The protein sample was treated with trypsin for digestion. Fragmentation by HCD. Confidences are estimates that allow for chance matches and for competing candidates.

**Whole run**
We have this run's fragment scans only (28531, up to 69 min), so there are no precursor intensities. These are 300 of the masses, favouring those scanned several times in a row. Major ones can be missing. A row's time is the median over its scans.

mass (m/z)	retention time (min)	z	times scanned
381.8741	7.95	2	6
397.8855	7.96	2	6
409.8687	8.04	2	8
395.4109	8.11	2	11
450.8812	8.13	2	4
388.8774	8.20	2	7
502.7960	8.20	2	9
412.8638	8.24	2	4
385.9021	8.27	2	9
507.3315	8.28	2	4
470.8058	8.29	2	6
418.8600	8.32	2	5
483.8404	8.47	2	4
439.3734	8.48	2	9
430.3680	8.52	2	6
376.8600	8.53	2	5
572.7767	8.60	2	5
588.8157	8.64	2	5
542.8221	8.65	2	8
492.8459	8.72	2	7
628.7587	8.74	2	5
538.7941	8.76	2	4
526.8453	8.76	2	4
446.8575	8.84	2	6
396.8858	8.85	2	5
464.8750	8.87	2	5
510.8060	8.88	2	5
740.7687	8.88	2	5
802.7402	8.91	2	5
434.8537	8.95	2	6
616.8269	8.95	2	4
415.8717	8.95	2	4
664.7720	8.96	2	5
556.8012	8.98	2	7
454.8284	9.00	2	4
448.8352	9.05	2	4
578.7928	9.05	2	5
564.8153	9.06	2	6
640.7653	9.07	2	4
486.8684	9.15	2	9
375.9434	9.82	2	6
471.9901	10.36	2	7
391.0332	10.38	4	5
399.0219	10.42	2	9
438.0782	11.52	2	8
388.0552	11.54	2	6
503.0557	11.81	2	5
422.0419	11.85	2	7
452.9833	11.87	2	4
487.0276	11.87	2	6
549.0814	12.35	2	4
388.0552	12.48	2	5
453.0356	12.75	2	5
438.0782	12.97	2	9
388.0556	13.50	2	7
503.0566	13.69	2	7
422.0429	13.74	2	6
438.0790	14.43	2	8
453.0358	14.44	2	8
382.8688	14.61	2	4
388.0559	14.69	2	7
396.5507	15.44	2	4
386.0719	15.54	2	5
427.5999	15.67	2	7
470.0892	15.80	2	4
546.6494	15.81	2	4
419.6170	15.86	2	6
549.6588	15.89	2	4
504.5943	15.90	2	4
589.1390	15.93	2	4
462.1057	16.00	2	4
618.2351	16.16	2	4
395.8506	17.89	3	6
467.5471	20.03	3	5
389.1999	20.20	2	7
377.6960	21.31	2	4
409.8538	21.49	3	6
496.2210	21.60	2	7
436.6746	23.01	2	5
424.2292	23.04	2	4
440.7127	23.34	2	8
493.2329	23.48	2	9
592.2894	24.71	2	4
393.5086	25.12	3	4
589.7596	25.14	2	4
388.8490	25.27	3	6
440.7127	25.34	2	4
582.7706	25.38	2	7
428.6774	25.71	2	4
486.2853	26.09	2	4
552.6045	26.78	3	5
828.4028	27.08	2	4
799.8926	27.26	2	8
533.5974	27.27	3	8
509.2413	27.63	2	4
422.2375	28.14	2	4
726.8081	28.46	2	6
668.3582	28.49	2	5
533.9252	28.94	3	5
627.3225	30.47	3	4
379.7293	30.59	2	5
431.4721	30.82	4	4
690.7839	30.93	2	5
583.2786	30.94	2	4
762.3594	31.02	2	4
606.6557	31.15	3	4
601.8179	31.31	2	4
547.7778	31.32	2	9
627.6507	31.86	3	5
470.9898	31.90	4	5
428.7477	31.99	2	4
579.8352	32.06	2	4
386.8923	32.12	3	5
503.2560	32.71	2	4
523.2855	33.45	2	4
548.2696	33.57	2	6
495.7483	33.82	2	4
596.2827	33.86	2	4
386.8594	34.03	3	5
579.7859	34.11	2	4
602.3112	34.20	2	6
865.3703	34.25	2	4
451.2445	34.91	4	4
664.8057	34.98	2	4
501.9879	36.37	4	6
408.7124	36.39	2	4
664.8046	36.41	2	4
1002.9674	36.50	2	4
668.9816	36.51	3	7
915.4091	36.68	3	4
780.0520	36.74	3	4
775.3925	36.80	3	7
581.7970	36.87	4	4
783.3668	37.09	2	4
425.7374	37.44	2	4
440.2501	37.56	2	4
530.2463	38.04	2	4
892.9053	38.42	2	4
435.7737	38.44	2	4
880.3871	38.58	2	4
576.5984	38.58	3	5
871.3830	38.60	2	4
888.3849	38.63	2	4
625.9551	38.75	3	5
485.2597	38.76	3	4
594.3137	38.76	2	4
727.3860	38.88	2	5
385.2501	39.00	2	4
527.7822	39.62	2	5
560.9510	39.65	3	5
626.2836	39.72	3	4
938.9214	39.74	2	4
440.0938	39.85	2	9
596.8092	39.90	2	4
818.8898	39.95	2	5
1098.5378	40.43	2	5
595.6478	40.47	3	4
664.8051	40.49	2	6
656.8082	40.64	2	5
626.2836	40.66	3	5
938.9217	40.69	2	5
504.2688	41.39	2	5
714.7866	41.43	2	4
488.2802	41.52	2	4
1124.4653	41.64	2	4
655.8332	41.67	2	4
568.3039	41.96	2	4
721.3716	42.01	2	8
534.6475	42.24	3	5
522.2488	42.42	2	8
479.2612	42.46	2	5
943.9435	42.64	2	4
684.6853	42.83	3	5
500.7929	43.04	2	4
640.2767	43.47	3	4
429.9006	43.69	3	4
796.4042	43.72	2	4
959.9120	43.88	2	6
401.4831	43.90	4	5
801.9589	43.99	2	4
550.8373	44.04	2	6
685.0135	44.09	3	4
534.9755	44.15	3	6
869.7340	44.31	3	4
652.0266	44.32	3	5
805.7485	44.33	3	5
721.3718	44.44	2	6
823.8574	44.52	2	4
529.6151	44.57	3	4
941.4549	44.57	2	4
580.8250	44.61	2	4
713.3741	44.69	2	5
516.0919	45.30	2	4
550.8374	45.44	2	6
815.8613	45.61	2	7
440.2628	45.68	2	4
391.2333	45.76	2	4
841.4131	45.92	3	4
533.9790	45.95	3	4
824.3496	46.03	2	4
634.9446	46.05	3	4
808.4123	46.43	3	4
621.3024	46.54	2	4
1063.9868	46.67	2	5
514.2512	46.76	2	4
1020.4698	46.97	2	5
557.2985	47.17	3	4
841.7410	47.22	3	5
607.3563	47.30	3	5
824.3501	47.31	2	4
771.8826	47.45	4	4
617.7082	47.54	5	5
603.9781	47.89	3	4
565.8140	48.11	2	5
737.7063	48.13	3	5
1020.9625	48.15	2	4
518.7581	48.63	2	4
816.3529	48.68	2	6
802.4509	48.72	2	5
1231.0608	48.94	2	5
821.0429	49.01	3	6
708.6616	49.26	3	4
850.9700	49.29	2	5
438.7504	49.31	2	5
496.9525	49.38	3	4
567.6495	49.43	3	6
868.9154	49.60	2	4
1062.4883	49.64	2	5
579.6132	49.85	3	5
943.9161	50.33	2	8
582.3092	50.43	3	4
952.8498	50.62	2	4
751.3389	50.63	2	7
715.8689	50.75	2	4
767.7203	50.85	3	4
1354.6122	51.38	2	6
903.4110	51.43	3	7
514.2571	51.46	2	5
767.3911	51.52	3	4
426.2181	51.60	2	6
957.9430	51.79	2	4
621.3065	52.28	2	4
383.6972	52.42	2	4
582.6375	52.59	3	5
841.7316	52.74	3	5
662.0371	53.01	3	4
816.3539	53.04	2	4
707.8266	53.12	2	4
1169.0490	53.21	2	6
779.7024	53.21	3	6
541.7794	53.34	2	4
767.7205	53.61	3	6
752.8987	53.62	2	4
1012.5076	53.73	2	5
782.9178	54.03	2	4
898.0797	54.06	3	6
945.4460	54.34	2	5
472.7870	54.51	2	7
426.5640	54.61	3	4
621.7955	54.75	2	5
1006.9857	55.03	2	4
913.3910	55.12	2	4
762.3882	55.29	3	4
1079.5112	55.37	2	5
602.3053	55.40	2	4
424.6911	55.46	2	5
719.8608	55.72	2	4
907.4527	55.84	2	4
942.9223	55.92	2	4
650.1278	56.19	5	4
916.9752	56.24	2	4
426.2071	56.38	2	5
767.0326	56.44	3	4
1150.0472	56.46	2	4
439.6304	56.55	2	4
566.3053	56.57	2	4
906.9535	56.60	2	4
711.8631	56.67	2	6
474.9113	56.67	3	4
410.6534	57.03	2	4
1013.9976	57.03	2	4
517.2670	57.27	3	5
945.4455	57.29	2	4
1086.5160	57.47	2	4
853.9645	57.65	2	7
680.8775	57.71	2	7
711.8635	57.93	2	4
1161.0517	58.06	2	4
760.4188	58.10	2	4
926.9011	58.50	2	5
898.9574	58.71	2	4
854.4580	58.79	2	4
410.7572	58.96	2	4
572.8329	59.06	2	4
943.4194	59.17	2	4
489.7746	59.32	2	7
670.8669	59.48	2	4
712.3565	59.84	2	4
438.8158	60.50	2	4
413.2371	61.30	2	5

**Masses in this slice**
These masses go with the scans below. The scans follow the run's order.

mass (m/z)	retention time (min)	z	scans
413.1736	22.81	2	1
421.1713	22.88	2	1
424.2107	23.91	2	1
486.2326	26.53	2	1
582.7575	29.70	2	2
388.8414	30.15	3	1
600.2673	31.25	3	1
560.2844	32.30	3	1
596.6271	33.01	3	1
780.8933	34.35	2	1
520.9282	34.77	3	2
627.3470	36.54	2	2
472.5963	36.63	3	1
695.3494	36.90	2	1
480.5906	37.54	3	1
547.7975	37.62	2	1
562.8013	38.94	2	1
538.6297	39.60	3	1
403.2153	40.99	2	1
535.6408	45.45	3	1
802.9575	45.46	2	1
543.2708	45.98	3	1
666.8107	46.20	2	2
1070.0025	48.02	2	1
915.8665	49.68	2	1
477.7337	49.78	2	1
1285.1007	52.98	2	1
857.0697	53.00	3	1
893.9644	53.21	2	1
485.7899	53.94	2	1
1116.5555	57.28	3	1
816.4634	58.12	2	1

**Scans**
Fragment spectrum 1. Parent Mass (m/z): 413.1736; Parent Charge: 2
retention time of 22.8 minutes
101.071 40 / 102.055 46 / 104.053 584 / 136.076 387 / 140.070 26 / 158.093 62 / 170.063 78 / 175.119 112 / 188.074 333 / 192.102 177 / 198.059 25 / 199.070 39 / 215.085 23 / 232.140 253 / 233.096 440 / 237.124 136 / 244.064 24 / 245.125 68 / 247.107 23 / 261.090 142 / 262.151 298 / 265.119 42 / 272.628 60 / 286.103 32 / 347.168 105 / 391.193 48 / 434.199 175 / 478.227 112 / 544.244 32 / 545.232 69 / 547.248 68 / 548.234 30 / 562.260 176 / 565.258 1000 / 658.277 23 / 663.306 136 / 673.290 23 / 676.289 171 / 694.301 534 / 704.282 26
Hits:
#1 MESSESR (0.99)
Assigned peaks: 102.055 immonium E; 104.053 immonium M; 158.093 y1-NH3; 175.119 y1; 233.096 a2; 245.125 y2-NH3; 261.090 b2; 262.151 y2; 391.193 y3; 478.227 y4; 547.248 y5-H2O; 548.234 y5-NH3; 565.258 y5; 676.289 y6-H2O; 694.301 y6

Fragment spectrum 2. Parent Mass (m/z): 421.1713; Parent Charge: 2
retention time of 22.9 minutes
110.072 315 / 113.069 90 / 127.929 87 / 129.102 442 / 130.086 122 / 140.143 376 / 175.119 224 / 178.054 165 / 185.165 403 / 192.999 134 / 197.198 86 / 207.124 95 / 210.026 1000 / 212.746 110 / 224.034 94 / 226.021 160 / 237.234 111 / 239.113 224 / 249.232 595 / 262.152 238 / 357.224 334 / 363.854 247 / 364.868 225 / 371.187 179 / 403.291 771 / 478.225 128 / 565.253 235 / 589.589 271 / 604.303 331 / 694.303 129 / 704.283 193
Against scan 1, the neutral mass is about 16.00 Da heavier. Shared peaks include that scan's y1, y2, y4, y5 and y6.
Hits:
#1 M(ox)ESSESR (0.90)
Assigned peaks: 175.119 y1; 262.152 y2; 478.225 y4; 565.253 y5; 694.303 y6

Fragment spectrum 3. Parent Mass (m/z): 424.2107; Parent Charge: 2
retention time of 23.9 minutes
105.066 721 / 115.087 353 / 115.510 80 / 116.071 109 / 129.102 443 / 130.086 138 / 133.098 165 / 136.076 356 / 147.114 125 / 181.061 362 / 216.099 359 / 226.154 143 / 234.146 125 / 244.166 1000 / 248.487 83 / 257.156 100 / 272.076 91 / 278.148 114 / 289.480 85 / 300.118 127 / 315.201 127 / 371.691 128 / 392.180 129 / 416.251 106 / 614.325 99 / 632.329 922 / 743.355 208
Hits:
#1 SQSETAPK (0.99)
Assigned peaks: 129.102 y1-H2O; 130.086 y1-NH3; 147.114 y1; 216.099 b2; 226.154 y2-H2O; 244.166 y2; 315.201 y3; 371.691 y7-H2O++; 416.251 y4; 614.325 y6-H2O; 632.329 y6; 743.355 y7-NH3

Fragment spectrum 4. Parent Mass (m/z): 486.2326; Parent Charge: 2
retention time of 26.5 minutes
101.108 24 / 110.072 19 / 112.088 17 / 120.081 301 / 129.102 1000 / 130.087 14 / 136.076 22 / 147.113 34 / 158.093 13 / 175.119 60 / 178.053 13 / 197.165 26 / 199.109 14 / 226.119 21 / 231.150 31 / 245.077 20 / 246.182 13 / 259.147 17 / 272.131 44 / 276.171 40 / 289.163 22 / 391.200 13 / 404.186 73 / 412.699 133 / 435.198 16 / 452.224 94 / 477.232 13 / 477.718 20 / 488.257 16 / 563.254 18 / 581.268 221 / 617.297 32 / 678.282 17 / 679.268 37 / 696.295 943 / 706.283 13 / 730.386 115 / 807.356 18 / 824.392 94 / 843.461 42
Hits:
#1 FKDEYNR (0.99)
Assigned peaks: 101.108 immonium K; 112.088 immonium R-NH3; 120.081 immonium F; 136.076 immonium Y; 158.093 y1-NH3; 175.119 y1; 245.077 int DE; 259.147 b2-NH3; 276.171 b2; 289.163 y2; 391.200 b3; 404.186 y6-NH3++; 412.699 y6++; 435.198 y3-NH3; 452.224 y3; 477.232 parent-H2O++; 477.718 parent-NH3++; 563.254 y4-H2O; 581.268 y4; 678.282 y5-H2O; 679.268 y5-NH3; 696.295 y5; 807.356 y6-NH3; 824.392 y6

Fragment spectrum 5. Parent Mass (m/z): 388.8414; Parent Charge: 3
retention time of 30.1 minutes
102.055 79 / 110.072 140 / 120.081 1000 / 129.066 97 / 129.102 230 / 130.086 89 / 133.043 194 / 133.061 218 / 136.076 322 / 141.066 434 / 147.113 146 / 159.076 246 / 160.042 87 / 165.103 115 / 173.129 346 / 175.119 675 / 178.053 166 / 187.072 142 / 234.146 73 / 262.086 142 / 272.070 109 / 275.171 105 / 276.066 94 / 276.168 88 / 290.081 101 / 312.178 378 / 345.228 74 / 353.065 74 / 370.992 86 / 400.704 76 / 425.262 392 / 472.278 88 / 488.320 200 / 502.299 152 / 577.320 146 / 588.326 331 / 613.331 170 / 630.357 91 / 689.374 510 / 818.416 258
Hits:
#1 ADC(cam)ETYLHR (0.99)
Assigned peaks: 102.055 immonium E; 110.072 immonium H; 133.043 immonium C(cam); 136.076 immonium Y; 159.076 a2; 175.119 y1; 187.072 b2; 262.086 int C(cam)E-CO; 272.070 int C(cam)E-H2O; 276.066 int DC(cam); 290.081 int C(cam)E; 312.178 y2; 400.704 y6-H2O++; 425.262 y3; 588.326 y4; 689.374 y5; 818.416 y6

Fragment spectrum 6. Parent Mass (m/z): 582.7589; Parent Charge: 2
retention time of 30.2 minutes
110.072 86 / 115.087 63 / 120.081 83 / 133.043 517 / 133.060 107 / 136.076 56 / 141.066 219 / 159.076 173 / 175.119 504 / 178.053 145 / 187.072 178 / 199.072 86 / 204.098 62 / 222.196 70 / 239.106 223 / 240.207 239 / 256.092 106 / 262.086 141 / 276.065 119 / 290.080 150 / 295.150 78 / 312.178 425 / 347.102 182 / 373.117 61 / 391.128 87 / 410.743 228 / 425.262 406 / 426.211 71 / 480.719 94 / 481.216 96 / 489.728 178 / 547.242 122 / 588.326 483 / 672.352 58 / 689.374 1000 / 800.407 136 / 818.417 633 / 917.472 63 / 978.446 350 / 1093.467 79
The same neutral mass as scan 5, at another charge and at about the same time. Shared peaks include that scan's b2, y1, y2, y3, y4, y5 and y6.
Hits:
#1 ADC(cam)ETYLHR (0.99)
Assigned peaks: 110.072 immonium H; 133.043 immonium C(cam); 136.076 immonium Y; 159.076 a2; 175.119 y1; 187.072 b2; 262.086 int C(cam)E-CO; 276.065 int DC(cam); 290.080 int C(cam)E; 295.150 y2-NH3; 312.178 y2; 347.102 b3; 373.117 int C(cam)ET-H2O; 391.128 int C(cam)ET; 425.262 y3; 480.719 y7-H2O++; 481.216 y7-NH3++; 489.728 y7++; 547.242 y8++; 588.326 y4; 672.352 y5-NH3; 689.374 y5; 800.407 y6-H2O; 818.417 y6; 978.446 y7; 1093.467 y8

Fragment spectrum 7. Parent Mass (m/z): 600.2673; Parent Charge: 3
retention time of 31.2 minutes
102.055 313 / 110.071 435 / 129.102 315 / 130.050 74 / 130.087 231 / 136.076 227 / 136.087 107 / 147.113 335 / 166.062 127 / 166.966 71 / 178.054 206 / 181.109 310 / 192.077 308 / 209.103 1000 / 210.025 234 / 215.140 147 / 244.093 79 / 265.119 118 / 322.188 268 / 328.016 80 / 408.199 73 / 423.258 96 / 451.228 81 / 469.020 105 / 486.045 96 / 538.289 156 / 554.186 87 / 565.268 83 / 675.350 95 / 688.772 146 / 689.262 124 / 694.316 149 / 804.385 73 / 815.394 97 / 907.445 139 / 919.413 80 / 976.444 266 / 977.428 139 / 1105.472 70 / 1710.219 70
Hits:
#1 AHLENEEGDEHDYLK (0.99)
Assigned peaks: 102.055 immonium E; 110.071 immonium H; 129.102 y1-H2O; 130.087 y1-NH3; 136.076 immonium Y; 147.113 y1; 181.109 a2; 209.103 b2; 244.093 int EN; 322.188 b3; 423.258 y3; 451.228 b4; 538.289 y4; 565.268 b5; 675.350 y5; 688.772 b12++; 694.316 b6; 804.385 y6; 919.413 y7; 976.444 y8; 1105.472 y9

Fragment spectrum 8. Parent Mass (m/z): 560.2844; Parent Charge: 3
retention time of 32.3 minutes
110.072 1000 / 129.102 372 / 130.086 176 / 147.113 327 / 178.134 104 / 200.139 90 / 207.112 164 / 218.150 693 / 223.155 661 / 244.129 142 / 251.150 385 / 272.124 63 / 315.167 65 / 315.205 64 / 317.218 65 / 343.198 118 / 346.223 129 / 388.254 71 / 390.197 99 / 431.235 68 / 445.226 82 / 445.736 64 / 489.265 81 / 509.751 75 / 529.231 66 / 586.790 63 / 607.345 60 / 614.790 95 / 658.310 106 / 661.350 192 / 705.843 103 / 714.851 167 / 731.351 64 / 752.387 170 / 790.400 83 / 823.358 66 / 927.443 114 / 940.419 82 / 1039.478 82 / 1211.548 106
Hits:
#1 HILSSVDHETAVGDAK (0.99)
Assigned peaks: 110.072 immonium H; 129.102 y1-H2O; 130.086 y1-NH3; 147.113 y1; 200.139 y2-H2O; 218.150 y2; 223.155 a2; 251.150 b2; 272.124 int VGD; 315.167 y3-H2O; 346.223 b3-H2O; 390.197 y4; 445.226 b8++; 489.265 y5; 509.751 b9++; 586.790 b11-H2O++; 614.790 y12++; 658.310 y13++; 661.350 y7; 705.843 y14-H2O++; 714.851 y14++; 731.351 b14++; 752.387 b7; 790.400 y8; 927.443 y9; 1211.548 y12-NH3

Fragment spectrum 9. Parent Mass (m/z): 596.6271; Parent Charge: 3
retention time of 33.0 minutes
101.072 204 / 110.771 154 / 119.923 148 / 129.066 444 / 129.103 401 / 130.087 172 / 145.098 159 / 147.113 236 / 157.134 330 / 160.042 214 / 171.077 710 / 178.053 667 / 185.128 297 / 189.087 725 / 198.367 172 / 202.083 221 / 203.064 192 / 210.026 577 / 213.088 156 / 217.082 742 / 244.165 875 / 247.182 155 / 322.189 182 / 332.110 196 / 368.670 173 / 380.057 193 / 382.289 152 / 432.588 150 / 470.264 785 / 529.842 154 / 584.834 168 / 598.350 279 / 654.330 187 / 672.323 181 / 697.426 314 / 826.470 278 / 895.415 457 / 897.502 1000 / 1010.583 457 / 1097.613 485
Hits:
#1 TDDSSNASLAEVKPEPK (0.99)
Assigned peaks: 129.103 y1-H2O; 130.087 y1-NH3; 147.113 y1; 157.134 int LA-CO; 185.128 int LA; 189.087 a2; 202.083 int SN; 203.064 int DS; 217.082 b2; 244.165 y2; 332.110 b3; 470.264 y4; 584.834 y11++; 598.350 y5; 697.426 y6; 826.470 y7; 897.502 y8; 1010.583 y9; 1097.613 y10

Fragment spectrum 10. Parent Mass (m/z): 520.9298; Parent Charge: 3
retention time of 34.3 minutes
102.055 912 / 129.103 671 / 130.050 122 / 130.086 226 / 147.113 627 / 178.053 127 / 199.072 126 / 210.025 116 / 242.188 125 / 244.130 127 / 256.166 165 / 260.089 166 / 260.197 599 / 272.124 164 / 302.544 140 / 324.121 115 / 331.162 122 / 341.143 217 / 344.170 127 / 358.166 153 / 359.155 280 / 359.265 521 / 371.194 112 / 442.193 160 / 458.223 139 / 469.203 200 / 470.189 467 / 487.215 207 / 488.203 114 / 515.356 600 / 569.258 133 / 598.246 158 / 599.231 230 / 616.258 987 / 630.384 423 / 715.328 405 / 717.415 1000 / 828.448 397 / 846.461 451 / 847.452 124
Hits:
#1 NDKEEVESDGVVLK (0.99)
Assigned peaks: 102.055 immonium E; 129.103 y1-H2O; 130.086 y1-NH3; 147.113 y1; 242.188 y2-H2O; 244.130 int DK; 256.166 int GVV; 260.089 int SDG; 260.197 y2; 272.124 int DGV; 341.143 b3-NH3; 359.155 int SDGV; 359.265 y3; 371.194 int DGVV; 469.203 b4-H2O; 470.189 b4-NH3; 487.215 b4; 515.356 y5; 598.246 b5-H2O; 599.231 b5-NH3; 616.258 b5; 630.384 y6; 715.328 b6; 717.415 y7; 828.448 y8-H2O; 846.461 y8

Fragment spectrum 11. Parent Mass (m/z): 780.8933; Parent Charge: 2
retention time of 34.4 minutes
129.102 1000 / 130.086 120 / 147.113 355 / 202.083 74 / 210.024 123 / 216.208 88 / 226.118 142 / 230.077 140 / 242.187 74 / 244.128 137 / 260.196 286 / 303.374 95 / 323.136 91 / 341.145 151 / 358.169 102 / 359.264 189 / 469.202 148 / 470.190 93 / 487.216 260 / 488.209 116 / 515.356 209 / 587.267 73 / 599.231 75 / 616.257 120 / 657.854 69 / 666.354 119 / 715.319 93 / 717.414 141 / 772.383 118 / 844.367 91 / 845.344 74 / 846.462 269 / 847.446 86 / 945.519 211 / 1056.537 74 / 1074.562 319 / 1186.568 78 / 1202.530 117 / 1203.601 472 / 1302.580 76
Same neutral mass as scan 10, in a different charge state and at about the same time. Recurring here: that scan's b5, b6, y1, y2, y3, y5, y7 and y8.
Hits:
#1 NDKEEVESDGVVLK (0.99)
Assigned peaks: 129.102 y1-H2O; 130.086 y1-NH3; 147.113 y1; 202.083 a2; 230.077 b2; 242.187 y2-H2O; 244.128 int DK; 260.196 y2; 341.145 b3-NH3; 358.169 b3; 359.264 y3; 469.202 b4-H2O; 470.190 b4-NH3; 487.216 b4; 515.356 y5; 599.231 b5-NH3; 616.257 b5; 657.854 y12-NH3++; 666.354 y12++; 715.319 b6; 717.414 y7; 772.383 parent-NH3++; 844.367 b7; 846.462 y8; 945.519 y9; 1056.537 y10-H2O; 1074.562 y10; 1186.568 y11-NH3; 1202.530 b11; 1203.601 y11

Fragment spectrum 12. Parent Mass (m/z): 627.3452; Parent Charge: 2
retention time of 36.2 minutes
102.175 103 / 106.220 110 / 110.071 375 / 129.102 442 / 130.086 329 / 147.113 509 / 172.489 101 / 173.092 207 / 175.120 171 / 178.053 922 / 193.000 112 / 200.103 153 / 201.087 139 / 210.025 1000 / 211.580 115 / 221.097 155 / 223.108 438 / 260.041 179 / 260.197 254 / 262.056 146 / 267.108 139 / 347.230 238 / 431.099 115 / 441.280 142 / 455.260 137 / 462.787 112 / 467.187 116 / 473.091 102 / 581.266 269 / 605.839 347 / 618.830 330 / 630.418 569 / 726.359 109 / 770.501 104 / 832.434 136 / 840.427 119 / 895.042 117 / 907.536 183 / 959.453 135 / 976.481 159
Hits: unassigned

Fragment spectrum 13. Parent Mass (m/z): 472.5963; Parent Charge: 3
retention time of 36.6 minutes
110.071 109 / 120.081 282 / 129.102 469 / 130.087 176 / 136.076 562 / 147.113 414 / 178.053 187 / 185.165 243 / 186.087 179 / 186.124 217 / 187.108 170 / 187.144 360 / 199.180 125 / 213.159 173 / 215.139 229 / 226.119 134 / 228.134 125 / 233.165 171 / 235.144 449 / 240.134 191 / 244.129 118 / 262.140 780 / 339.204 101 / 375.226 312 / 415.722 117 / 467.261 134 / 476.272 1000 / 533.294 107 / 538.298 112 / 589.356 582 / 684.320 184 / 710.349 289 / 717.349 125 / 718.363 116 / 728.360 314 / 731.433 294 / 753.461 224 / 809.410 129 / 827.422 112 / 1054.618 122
Hits:
#1 EKVQAGDVITIDK (0.99)
Assigned peaks: 129.102 y1-H2O; 130.087 y1-NH3; 147.113 y1; 185.165 int VI-CO; 187.144 int IT-CO; 213.159 int VI; 215.139 int IT; 228.134 int VQ; 240.134 b2-H2O; 244.129 y2-H2O; 262.140 y2; 339.204 b3-H2O; 375.226 y3; 467.261 b4-H2O; 476.272 y4; 538.298 b5-H2O; 589.356 y5; 710.349 b7-H2O; 728.360 b7; 809.410 b8-H2O; 827.422 b8

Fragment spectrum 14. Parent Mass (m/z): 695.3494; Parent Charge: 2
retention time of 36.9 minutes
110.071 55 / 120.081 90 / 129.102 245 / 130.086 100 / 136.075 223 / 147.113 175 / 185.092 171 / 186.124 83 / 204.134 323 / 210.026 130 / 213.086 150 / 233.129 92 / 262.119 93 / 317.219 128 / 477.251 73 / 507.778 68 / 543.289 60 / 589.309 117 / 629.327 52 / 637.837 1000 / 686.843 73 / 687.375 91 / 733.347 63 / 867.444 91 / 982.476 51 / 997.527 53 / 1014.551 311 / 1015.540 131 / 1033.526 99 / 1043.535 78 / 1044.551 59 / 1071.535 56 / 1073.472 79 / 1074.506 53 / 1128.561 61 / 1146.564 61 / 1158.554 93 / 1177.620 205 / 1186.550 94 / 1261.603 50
Hits:
#1 DPYGNRPLC(cam)LGK (0.99)
Assigned peaks: 129.102 y1-H2O; 130.086 y1-NH3; 136.075 immonium Y; 147.113 y1; 185.092 a2; 186.124 y2-H2O; 204.134 y2; 213.086 b2; 317.219 y3; 477.251 y4; 507.778 y9++; 589.309 y10++; 629.327 y11-NH3++; 637.837 y11++; 686.843 parent-NH3++; 687.375 y6; 997.527 y9-NH3; 1014.551 y9; 1073.472 b9; 1177.620 y10; 1186.550 b10

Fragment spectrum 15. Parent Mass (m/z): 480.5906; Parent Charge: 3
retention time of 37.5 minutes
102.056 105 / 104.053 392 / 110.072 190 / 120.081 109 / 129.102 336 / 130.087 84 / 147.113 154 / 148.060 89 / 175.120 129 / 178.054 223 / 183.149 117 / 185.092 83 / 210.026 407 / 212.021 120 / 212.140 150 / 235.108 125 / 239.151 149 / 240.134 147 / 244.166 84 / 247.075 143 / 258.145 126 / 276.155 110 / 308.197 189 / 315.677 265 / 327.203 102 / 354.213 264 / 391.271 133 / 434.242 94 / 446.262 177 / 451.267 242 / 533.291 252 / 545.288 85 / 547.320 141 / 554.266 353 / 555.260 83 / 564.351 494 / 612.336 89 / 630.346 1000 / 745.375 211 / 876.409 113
Hits:
#1 KQPPIMDPSGLEK (0.99)
Assigned peaks: 102.056 immonium E; 104.053 immonium M; 120.081 b2-H2O++; 129.102 y1-H2O; 130.087 y1-NH3; 147.113 y1; 185.092 int PS; 239.151 b2-H2O; 240.134 b2-NH3; 247.075 int MD; 258.145 y2-H2O; 276.155 y2; 308.197 int PPI; 315.677 y6++; 354.213 b3; 434.242 b4-NH3; 446.262 y4; 451.267 b4; 533.291 y5; 547.320 b5-NH3; 554.266 int PPIMD; 564.351 b5; 612.336 y6-H2O; 630.346 y6; 745.375 y7; 876.409 y8

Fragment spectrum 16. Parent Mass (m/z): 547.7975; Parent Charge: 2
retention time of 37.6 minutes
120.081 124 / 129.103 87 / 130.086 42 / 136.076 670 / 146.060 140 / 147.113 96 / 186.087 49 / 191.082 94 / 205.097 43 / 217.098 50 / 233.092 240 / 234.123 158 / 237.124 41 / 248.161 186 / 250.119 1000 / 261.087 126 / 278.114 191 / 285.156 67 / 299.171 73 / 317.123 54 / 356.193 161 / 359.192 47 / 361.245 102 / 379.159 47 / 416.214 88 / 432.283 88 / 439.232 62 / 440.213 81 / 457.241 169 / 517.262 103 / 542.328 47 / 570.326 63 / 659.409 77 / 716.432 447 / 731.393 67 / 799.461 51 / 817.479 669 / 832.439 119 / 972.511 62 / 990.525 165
Hits:
#1 NYTGINAITK (0.99)
Assigned peaks: 129.103 y1-H2O; 130.086 y1-NH3; 136.076 immonium Y; 147.113 y1; 186.087 int NA; 248.161 y2; 250.119 a2; 261.087 b2-NH3; 278.114 b2; 285.156 int GIN; 299.171 int INA; 356.193 int GINA; 361.245 y3; 379.159 b3; 432.283 y4; 659.409 y6; 716.432 y7; 799.461 y8-H2O; 817.479 y8
Likely interfering peptide: NFTTITGPDK [z=2] - 359.192 y3; 416.214 y4; 517.262 y5; 731.393 y7; 832.439 y8

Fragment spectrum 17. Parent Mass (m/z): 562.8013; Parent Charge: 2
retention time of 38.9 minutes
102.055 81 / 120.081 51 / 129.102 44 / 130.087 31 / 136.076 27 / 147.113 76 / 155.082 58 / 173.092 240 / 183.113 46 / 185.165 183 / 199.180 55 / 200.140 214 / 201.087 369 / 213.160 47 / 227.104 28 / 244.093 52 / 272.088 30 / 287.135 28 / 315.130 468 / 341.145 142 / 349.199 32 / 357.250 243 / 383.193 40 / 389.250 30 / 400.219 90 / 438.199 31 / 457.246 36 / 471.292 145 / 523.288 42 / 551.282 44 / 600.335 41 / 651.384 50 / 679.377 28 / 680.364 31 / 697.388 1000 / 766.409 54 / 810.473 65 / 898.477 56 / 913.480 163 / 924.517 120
Hits:
#1 AENIPENPLK (0.99)
Assigned peaks: 102.055 immonium E; 129.102 y1-H2O; 130.087 y1-NH3; 147.113 y1; 173.092 a2; 201.087 b2; 227.104 int PE; 244.093 int EN; 287.135 a3; 315.130 b3; 341.145 int PEN; 349.199 y6++; 357.250 y3; 438.199 int PENP; 471.292 y4; 551.282 int PENPL; 600.335 y5; 679.377 y6-H2O; 680.364 y6-NH3; 697.388 y6; 810.473 y7; 924.517 y8

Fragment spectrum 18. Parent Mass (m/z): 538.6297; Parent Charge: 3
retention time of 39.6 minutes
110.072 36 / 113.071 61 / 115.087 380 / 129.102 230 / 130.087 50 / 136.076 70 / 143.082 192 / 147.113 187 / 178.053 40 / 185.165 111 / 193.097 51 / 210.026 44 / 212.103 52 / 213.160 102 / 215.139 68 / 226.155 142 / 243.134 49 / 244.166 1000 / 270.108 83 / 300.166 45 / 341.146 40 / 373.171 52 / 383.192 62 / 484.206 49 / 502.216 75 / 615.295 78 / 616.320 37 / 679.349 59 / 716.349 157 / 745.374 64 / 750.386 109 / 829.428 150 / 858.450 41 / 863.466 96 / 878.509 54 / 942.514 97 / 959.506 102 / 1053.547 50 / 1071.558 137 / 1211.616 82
Hits:
#1 AAR(cit)ELLTLEEKDPK (0.90)
Assigned peaks: 115.087 a2; 129.102 y1-H2O; 130.087 y1-NH3; 143.082 b2; 147.113 y1; 215.139 int LT; 226.155 y2-H2O; 243.134 int EL; 244.166 y2; 300.166 b3; 373.171 int EKD; 502.216 int EEKD; 745.374 y6; 858.450 y7; 959.506 y8

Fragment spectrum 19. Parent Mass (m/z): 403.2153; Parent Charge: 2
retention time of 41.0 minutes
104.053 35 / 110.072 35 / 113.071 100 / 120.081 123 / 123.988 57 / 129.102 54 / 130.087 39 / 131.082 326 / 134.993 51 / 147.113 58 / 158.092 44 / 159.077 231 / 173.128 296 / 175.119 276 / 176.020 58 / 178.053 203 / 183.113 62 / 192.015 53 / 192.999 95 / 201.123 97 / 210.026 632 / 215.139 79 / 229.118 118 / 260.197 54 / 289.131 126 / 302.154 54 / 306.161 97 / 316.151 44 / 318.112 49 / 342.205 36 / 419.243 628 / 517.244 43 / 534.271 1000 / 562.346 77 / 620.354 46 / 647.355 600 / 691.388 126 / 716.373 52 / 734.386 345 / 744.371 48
Hits:
#1 ASLDLMR (0.99)
Assigned peaks: 104.053 immonium M; 131.082 a2; 158.092 y1-NH3; 159.077 b2; 173.128 int SL-CO; 175.119 y1; 183.113 int SL-H2O; 201.123 int SL; 229.118 int LD; 289.131 y2-NH3; 306.161 y2; 316.151 int SLD; 342.205 int LDL; 419.243 y3; 517.244 y4-NH3; 534.271 y4; 647.355 y5; 716.373 y6-H2O; 734.386 y6

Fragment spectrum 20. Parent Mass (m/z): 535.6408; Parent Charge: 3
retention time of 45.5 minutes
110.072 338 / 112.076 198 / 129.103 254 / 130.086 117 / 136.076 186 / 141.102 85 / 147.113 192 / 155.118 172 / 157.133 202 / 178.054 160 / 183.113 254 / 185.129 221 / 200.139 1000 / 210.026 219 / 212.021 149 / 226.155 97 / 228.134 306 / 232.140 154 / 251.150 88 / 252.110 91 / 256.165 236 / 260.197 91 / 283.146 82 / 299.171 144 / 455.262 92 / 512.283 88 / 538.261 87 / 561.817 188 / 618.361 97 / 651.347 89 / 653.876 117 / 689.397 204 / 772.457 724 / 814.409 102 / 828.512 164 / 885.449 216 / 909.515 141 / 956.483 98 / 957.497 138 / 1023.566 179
Hits:
#1 NLAALVNHPSLSQLK (0.99)
Assigned peaks: 110.072 immonium H; 129.103 y1-H2O; 130.086 y1-NH3; 147.113 y1; 200.139 a2; 228.134 b2; 252.110 int NH; 260.197 y2; 299.171 b3; 455.262 y8++; 512.283 y9++; 561.817 y10++; 618.361 y11++; 653.876 y12++; 689.397 y13++; 772.457 y7; 909.515 y8; 1023.566 y9
Likely interfering peptide: IAAYIESFR [z=2] - 185.129 b2; 256.165 b3; 538.261 y4; 651.347 y5; 814.409 y6; 885.449 y7; 956.483 y8

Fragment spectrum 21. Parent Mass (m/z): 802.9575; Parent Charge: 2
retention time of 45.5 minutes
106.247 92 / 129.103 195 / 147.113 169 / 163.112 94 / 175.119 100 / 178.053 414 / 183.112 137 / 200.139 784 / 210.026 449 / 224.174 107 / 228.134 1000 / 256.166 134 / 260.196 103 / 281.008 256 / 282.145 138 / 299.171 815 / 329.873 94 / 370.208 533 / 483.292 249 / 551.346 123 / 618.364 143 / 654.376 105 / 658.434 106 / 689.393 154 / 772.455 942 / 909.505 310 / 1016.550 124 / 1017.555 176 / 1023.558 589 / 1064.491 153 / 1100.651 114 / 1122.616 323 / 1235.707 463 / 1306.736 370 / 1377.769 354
Same neutral mass as scan 20, at another charge and at about the same time. Shared peaks include that scan's b3, y1, y2, y7, y8, y9, y11++ and y13++.
Hits:
#1 NLAALVNHPSLSQLK (0.99)
Assigned peaks: 129.103 y1-H2O; 147.113 y1; 200.139 a2; 228.134 b2; 256.166 int LAA; 260.196 y2; 282.145 b3-NH3; 299.171 b3; 370.208 b4; 483.292 b5; 618.364 y11++; 689.393 y13++; 772.455 y7; 909.505 y8; 1017.555 b10; 1023.558 y9; 1122.616 y10; 1235.707 y11; 1306.736 y12; 1377.769 y13

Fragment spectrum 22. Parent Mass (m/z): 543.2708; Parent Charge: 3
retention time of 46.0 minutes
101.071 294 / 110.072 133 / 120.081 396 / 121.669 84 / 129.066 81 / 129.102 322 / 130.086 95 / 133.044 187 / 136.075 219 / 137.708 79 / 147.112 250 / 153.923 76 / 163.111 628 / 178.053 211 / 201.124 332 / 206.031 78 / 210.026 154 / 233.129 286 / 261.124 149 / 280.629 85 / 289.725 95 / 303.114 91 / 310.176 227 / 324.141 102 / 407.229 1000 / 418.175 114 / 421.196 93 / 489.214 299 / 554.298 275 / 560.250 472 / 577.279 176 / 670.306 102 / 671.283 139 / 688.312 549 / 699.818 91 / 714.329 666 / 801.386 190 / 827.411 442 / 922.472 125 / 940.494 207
Hits:
#1 KEC(cam)AAQLLC(cam)FPYK (0.99)
Assigned peaks: 101.071 immonium Q; 120.081 immonium F; 129.102 y1-H2O; 130.086 y1-NH3; 133.044 immonium C(cam); 136.075 immonium Y; 147.112 y1; 233.129 int PY-CO; 261.124 int PY; 280.629 b5++; 303.114 int C(cam)AA; 310.176 y2; 407.229 y3; 418.175 b3; 489.214 b4; 554.298 y4; 560.250 b5; 671.283 b6-NH3; 688.312 b6; 714.329 y5; 801.386 b7; 827.411 y6; 940.494 y7

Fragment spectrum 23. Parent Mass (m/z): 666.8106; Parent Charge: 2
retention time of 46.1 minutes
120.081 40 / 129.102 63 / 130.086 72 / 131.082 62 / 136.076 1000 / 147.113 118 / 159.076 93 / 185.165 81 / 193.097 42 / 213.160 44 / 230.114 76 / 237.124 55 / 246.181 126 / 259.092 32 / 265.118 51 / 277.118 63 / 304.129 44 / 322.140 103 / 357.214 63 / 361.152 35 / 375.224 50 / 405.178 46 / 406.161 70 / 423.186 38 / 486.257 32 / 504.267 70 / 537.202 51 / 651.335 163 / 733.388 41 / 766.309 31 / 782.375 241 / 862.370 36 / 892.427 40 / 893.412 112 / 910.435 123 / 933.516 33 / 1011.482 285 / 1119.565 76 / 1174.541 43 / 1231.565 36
Hits:
#1 TGYTQMFEEVK (0.99)
Assigned peaks: 120.081 immonium F; 129.102 y1-H2O; 130.086 y1-NH3; 131.082 a2; 136.076 immonium Y; 147.113 y1; 159.076 b2; 230.114 int TQ; 237.124 int YT-CO; 246.181 y2; 259.092 int EE; 265.118 int YT; 277.118 int FE; 304.129 b3-H2O; 322.140 b3; 357.214 y3-H2O; 361.152 int TQM; 375.224 y3; 405.178 b4-H2O; 406.161 int FEE; 423.186 b4; 486.257 y4-H2O; 504.267 y4; 537.202 int MFEE; 651.335 y5; 782.375 y6; 892.427 y7-H2O; 893.412 y7-NH3; 910.435 y7; 1011.482 y8; 1174.541 y9; 1231.565 y10

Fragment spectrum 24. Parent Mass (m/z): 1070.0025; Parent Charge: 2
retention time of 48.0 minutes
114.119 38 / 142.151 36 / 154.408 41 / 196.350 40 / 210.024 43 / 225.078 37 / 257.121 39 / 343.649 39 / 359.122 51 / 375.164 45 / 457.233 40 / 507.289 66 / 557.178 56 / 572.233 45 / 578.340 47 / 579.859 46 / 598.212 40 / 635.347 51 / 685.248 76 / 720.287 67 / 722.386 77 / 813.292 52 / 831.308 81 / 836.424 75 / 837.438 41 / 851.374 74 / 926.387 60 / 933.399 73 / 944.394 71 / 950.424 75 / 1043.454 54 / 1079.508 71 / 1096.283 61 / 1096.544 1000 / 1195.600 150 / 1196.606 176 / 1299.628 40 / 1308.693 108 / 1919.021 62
Hits:
#1 SEGGEDQQLVPYNSGAFNVK (0.90)
Assigned peaks: 359.122 int GGED; 375.164 int PYN; 507.289 y4; 557.178 b6-H2O; 578.340 y5; 635.347 y6; 685.248 b7-H2O; 722.386 y7; 813.292 b8-H2O; 831.308 b8; 836.424 y8; 926.387 b9-H2O; 944.394 b9; 1043.454 b10; 1079.508 y10-NH3; 1096.544 y10; 1195.600 y11; 1196.606 y11 13C; 1308.693 y12

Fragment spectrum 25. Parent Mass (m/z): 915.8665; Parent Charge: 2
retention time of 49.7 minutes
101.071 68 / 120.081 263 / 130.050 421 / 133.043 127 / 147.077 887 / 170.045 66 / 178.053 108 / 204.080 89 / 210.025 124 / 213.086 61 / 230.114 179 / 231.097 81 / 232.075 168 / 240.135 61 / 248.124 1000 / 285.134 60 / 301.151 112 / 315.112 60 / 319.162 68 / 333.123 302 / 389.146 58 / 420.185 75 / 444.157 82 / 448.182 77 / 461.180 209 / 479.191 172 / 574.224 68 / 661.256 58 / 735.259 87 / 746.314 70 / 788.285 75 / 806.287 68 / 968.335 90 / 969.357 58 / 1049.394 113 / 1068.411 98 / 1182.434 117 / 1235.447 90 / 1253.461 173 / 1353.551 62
Hits:
#1 DGFGASGSC(cam)EVDAVC(cam)ATQ (0.90)
Assigned peaks: 101.071 immonium Q; 120.081 immonium F; 130.050 y1-NH3; 133.043 immonium C(cam); 147.077 y1; 204.080 int C(cam)A-CO; 230.114 y2-H2O; 231.097 y2-NH3; 232.075 int C(cam)A; 248.124 y2; 301.151 y3-H2O; 315.112 int C(cam)AT-H2O; 319.162 y3; 333.123 int C(cam)AT; 389.146 int C(cam)EV; 420.185 a5; 448.182 b5; 461.180 y4-H2O; 479.191 y4; 574.224 b7-H2O; 661.256 b8-H2O; 746.314 y7-H2O; 968.335 b10; 1049.394 b11-H2O; 1182.434 b12; 1253.461 b13

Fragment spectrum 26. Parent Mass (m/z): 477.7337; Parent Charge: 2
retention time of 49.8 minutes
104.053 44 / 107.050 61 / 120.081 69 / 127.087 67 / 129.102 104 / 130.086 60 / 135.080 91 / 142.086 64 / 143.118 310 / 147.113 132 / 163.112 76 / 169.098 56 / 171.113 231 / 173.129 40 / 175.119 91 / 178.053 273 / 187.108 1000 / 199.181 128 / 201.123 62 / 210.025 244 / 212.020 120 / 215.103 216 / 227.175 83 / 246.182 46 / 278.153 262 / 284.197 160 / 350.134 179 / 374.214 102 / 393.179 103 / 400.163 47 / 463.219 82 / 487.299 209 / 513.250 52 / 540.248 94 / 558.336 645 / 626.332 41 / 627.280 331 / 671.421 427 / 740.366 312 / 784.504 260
Hits:
#1 DVISFDMK (0.99)
Assigned peaks: 104.053 immonium M; 120.081 immonium F; 129.102 y1-H2O; 130.086 y1-NH3; 147.113 y1; 187.108 a2; 215.103 b2; 278.153 y2; 350.134 int SFD; 393.179 y3; 463.219 int ISFD; 540.248 y4; 627.280 y5; 740.366 y6
Likely interfering peptide: GILLALAQR [z=2] - 171.113 b2; 175.119 y1; 284.197 b3; 374.214 y3; 487.299 y4; 558.336 y5; 671.421 y6; 784.504 y7

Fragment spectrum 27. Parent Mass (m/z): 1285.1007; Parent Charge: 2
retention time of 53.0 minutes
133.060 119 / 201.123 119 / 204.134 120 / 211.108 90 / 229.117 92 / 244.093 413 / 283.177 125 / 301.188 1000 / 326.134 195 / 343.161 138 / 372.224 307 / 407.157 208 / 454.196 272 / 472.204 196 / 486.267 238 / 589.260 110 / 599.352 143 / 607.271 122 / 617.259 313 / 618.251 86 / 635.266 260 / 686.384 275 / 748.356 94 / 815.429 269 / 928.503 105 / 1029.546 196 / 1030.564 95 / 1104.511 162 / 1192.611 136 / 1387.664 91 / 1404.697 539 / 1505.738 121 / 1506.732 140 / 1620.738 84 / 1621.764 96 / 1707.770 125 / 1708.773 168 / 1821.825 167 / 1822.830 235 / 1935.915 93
Hits:
#1 EVDQYLNSDTPDYTIESLNAPGK (0.99)
Assigned peaks: 201.123 a2; 204.134 y2; 211.108 b2-H2O; 229.117 b2; 244.093 int DQ; 283.177 y3-H2O; 301.188 y3; 326.134 b3-H2O; 343.161 int VDQ; 372.224 y4; 407.157 int DQY; 454.196 b4-H2O; 472.204 b4; 486.267 y5; 599.352 y6; 607.271 a5; 617.259 b5-H2O; 618.251 b5-NH3; 635.266 b5; 686.384 y7; 748.356 b6; 815.429 y8; 928.503 y9; 1029.546 y10; 1104.511 y20-H2O++; 1192.611 y11; 1387.664 y13-NH3; 1404.697 y13; 1505.738 y14; 1506.732 y14 13C; 1821.825 y17; 1822.830 y17 13C

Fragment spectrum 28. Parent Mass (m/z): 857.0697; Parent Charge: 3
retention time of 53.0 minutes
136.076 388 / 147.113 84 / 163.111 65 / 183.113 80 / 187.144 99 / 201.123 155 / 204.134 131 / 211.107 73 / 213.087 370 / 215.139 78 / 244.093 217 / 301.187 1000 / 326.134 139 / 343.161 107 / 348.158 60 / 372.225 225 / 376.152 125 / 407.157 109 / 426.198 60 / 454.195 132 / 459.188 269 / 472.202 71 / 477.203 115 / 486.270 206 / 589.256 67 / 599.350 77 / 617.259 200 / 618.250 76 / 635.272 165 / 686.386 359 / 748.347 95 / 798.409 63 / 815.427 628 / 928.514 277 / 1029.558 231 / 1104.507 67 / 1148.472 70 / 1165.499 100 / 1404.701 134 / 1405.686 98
Same neutral mass as scan 27, at another charge and at about the same time. Recurring here: that scan's y4, y5, y6, y7, y8, y9, y10 and y13.
Hits:
#1 EVDQYLNSDTPDYTIESLNAPGK (0.99)
Assigned peaks: 136.076 immonium Y; 147.113 y1; 187.144 int TI-CO; 201.123 a2; 204.134 y2; 211.107 b2-H2O; 213.087 int PD; 215.139 int TI; 244.093 int DQ; 301.187 y3; 326.134 b3-H2O; 343.161 int VDQ; 372.225 y4; 376.152 int PDY; 407.157 int DQY; 454.195 b4-H2O; 472.202 b4; 486.270 y5; 599.350 y6; 617.259 b5-H2O; 618.250 b5-NH3; 635.272 b5; 686.386 y7; 748.347 b6; 798.409 y8-NH3; 815.427 y8; 928.514 y9; 1029.558 y10; 1148.472 b10-NH3; 1165.499 b10; 1404.701 y13

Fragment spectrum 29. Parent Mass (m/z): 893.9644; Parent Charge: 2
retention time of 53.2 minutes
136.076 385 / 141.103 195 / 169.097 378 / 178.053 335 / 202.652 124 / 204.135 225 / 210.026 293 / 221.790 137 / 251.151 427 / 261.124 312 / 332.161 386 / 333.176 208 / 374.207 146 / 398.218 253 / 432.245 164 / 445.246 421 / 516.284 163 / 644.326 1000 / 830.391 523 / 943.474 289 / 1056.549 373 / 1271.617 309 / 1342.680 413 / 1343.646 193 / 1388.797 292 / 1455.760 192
Hits:
#1 APYLANTLLGEPDVEGK (0.99)
Assigned peaks: 136.076 immonium Y; 141.103 a2; 169.097 b2; 204.135 y2; 261.124 int PY; 332.161 b3; 333.176 y3; 374.207 int PYL; 432.245 y4; 445.246 b4; 516.284 b5; 644.326 y6; 830.391 y8; 943.474 y9; 1056.549 y10; 1342.680 y13; 1455.760 y14

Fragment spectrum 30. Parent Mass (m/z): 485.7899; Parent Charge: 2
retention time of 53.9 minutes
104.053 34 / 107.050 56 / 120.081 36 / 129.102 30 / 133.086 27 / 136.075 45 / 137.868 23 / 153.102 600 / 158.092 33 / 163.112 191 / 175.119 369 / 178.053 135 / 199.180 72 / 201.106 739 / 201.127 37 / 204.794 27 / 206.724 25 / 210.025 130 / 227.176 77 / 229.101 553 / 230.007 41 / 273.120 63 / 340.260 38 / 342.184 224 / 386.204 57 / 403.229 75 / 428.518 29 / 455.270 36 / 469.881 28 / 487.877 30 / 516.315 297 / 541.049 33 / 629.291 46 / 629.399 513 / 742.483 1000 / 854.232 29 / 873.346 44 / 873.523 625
Hits:
#1 PMLILLDR (0.99)
Assigned peaks: 104.053 immonium M; 158.092 y1-NH3; 175.119 y1; 199.180 int LI-CO; 201.106 a2; 227.176 int LI; 229.101 b2; 273.120 y2-NH3; 340.260 int LIL; 342.184 b3; 386.204 y3-NH3; 403.229 y3; 455.270 b4; 516.315 y4; 629.399 y5; 742.483 y6; 873.523 y7

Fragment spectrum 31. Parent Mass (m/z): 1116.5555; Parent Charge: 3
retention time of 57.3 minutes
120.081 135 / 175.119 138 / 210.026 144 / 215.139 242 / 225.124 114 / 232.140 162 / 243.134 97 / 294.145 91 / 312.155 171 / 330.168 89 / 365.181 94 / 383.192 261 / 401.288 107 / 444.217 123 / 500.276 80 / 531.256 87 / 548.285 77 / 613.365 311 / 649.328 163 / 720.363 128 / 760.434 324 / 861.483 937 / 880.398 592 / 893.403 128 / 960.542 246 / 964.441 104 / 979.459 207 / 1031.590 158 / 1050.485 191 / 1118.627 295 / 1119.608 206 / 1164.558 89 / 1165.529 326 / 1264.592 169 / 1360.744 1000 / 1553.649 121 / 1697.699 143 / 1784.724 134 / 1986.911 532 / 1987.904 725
Hits:
#1 SQN(deam)GGEPDFHAVEPYTKKELSAVTFPDIIR isolated at M+1 (0.80)
#2 SQ(deam)NGGEPDFHAVEPYTKKELSAVTFPDIIR isolated at M+1 (0.05)
Assigned peaks for the first candidate: 120.081 immonium F; 175.119 y1; 215.139 int EL-CO; 225.124 int EL-H2O; 243.134 int EL; 312.155 int ELS-H2O; 330.168 int ELS; 401.288 y3; 613.365 y5; 760.434 y6; 861.483 y7; 960.542 y8; 1031.590 y9; 1118.627 y10; 1360.744 y12; 1986.911 b18; 1987.904 b18 13C

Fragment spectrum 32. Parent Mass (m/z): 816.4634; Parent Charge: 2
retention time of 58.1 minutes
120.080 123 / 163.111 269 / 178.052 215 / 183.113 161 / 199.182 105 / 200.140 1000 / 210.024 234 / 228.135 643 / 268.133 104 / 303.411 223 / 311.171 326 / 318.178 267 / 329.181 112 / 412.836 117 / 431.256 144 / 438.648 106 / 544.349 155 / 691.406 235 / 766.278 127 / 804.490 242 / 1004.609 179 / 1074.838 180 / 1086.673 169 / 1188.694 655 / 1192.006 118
Hits: unidentified

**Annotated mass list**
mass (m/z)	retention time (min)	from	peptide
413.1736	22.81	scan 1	MESSESR
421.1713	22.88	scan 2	M(ox)ESSESR
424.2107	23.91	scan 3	SQSETAPK
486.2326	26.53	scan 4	FKDEYNR
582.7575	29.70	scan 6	ADC(cam)ETYLHR
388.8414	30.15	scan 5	ADC(cam)ETYLHR
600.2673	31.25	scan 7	AHLENEEGDEHDYLK
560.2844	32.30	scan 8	HILSSVDHETAVGDAK
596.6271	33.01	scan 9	TDDSSNASLAEVKPEPK
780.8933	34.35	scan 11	NDKEEVESDGVVLK
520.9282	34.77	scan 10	NDKEEVESDGVVLK
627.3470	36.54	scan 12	unlabelled
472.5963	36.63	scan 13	EKVQAGDVITIDK
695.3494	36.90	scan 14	DPYGNRPLC(cam)LGK
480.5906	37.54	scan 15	KQPPIMDPSGLEK
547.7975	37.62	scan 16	NYTGINAITK
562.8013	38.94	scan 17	AENIPENPLK
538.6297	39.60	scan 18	AAR(cit)ELLTLEEKDPK
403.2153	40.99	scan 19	ASLDLMR
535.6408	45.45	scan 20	NLAALVNHPSLSQLK
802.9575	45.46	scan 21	NLAALVNHPSLSQLK
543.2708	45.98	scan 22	KEC(cam)AAQLLC(cam)FPYK
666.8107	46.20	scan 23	TGYTQMFEEVK
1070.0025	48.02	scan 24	SEGGEDQQLVPYNSGAFNVK
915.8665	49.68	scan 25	DGFGASGSC(cam)EVDAVC(cam)ATQ
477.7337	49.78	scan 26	DVISFDMK
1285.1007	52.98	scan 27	EVDQYLNSDTPDYTIESLNAPGK
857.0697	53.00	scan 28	EVDQYLNSDTPDYTIESLNAPGK
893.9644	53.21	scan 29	APYLANTLLGEPDVEGK
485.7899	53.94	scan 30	PMLILLDR
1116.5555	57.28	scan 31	SQN(deam)GGEPDFHAVEPYTKKELSAVTFPDIIR isolated at M+1 (uncertain)
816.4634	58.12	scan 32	unlabelled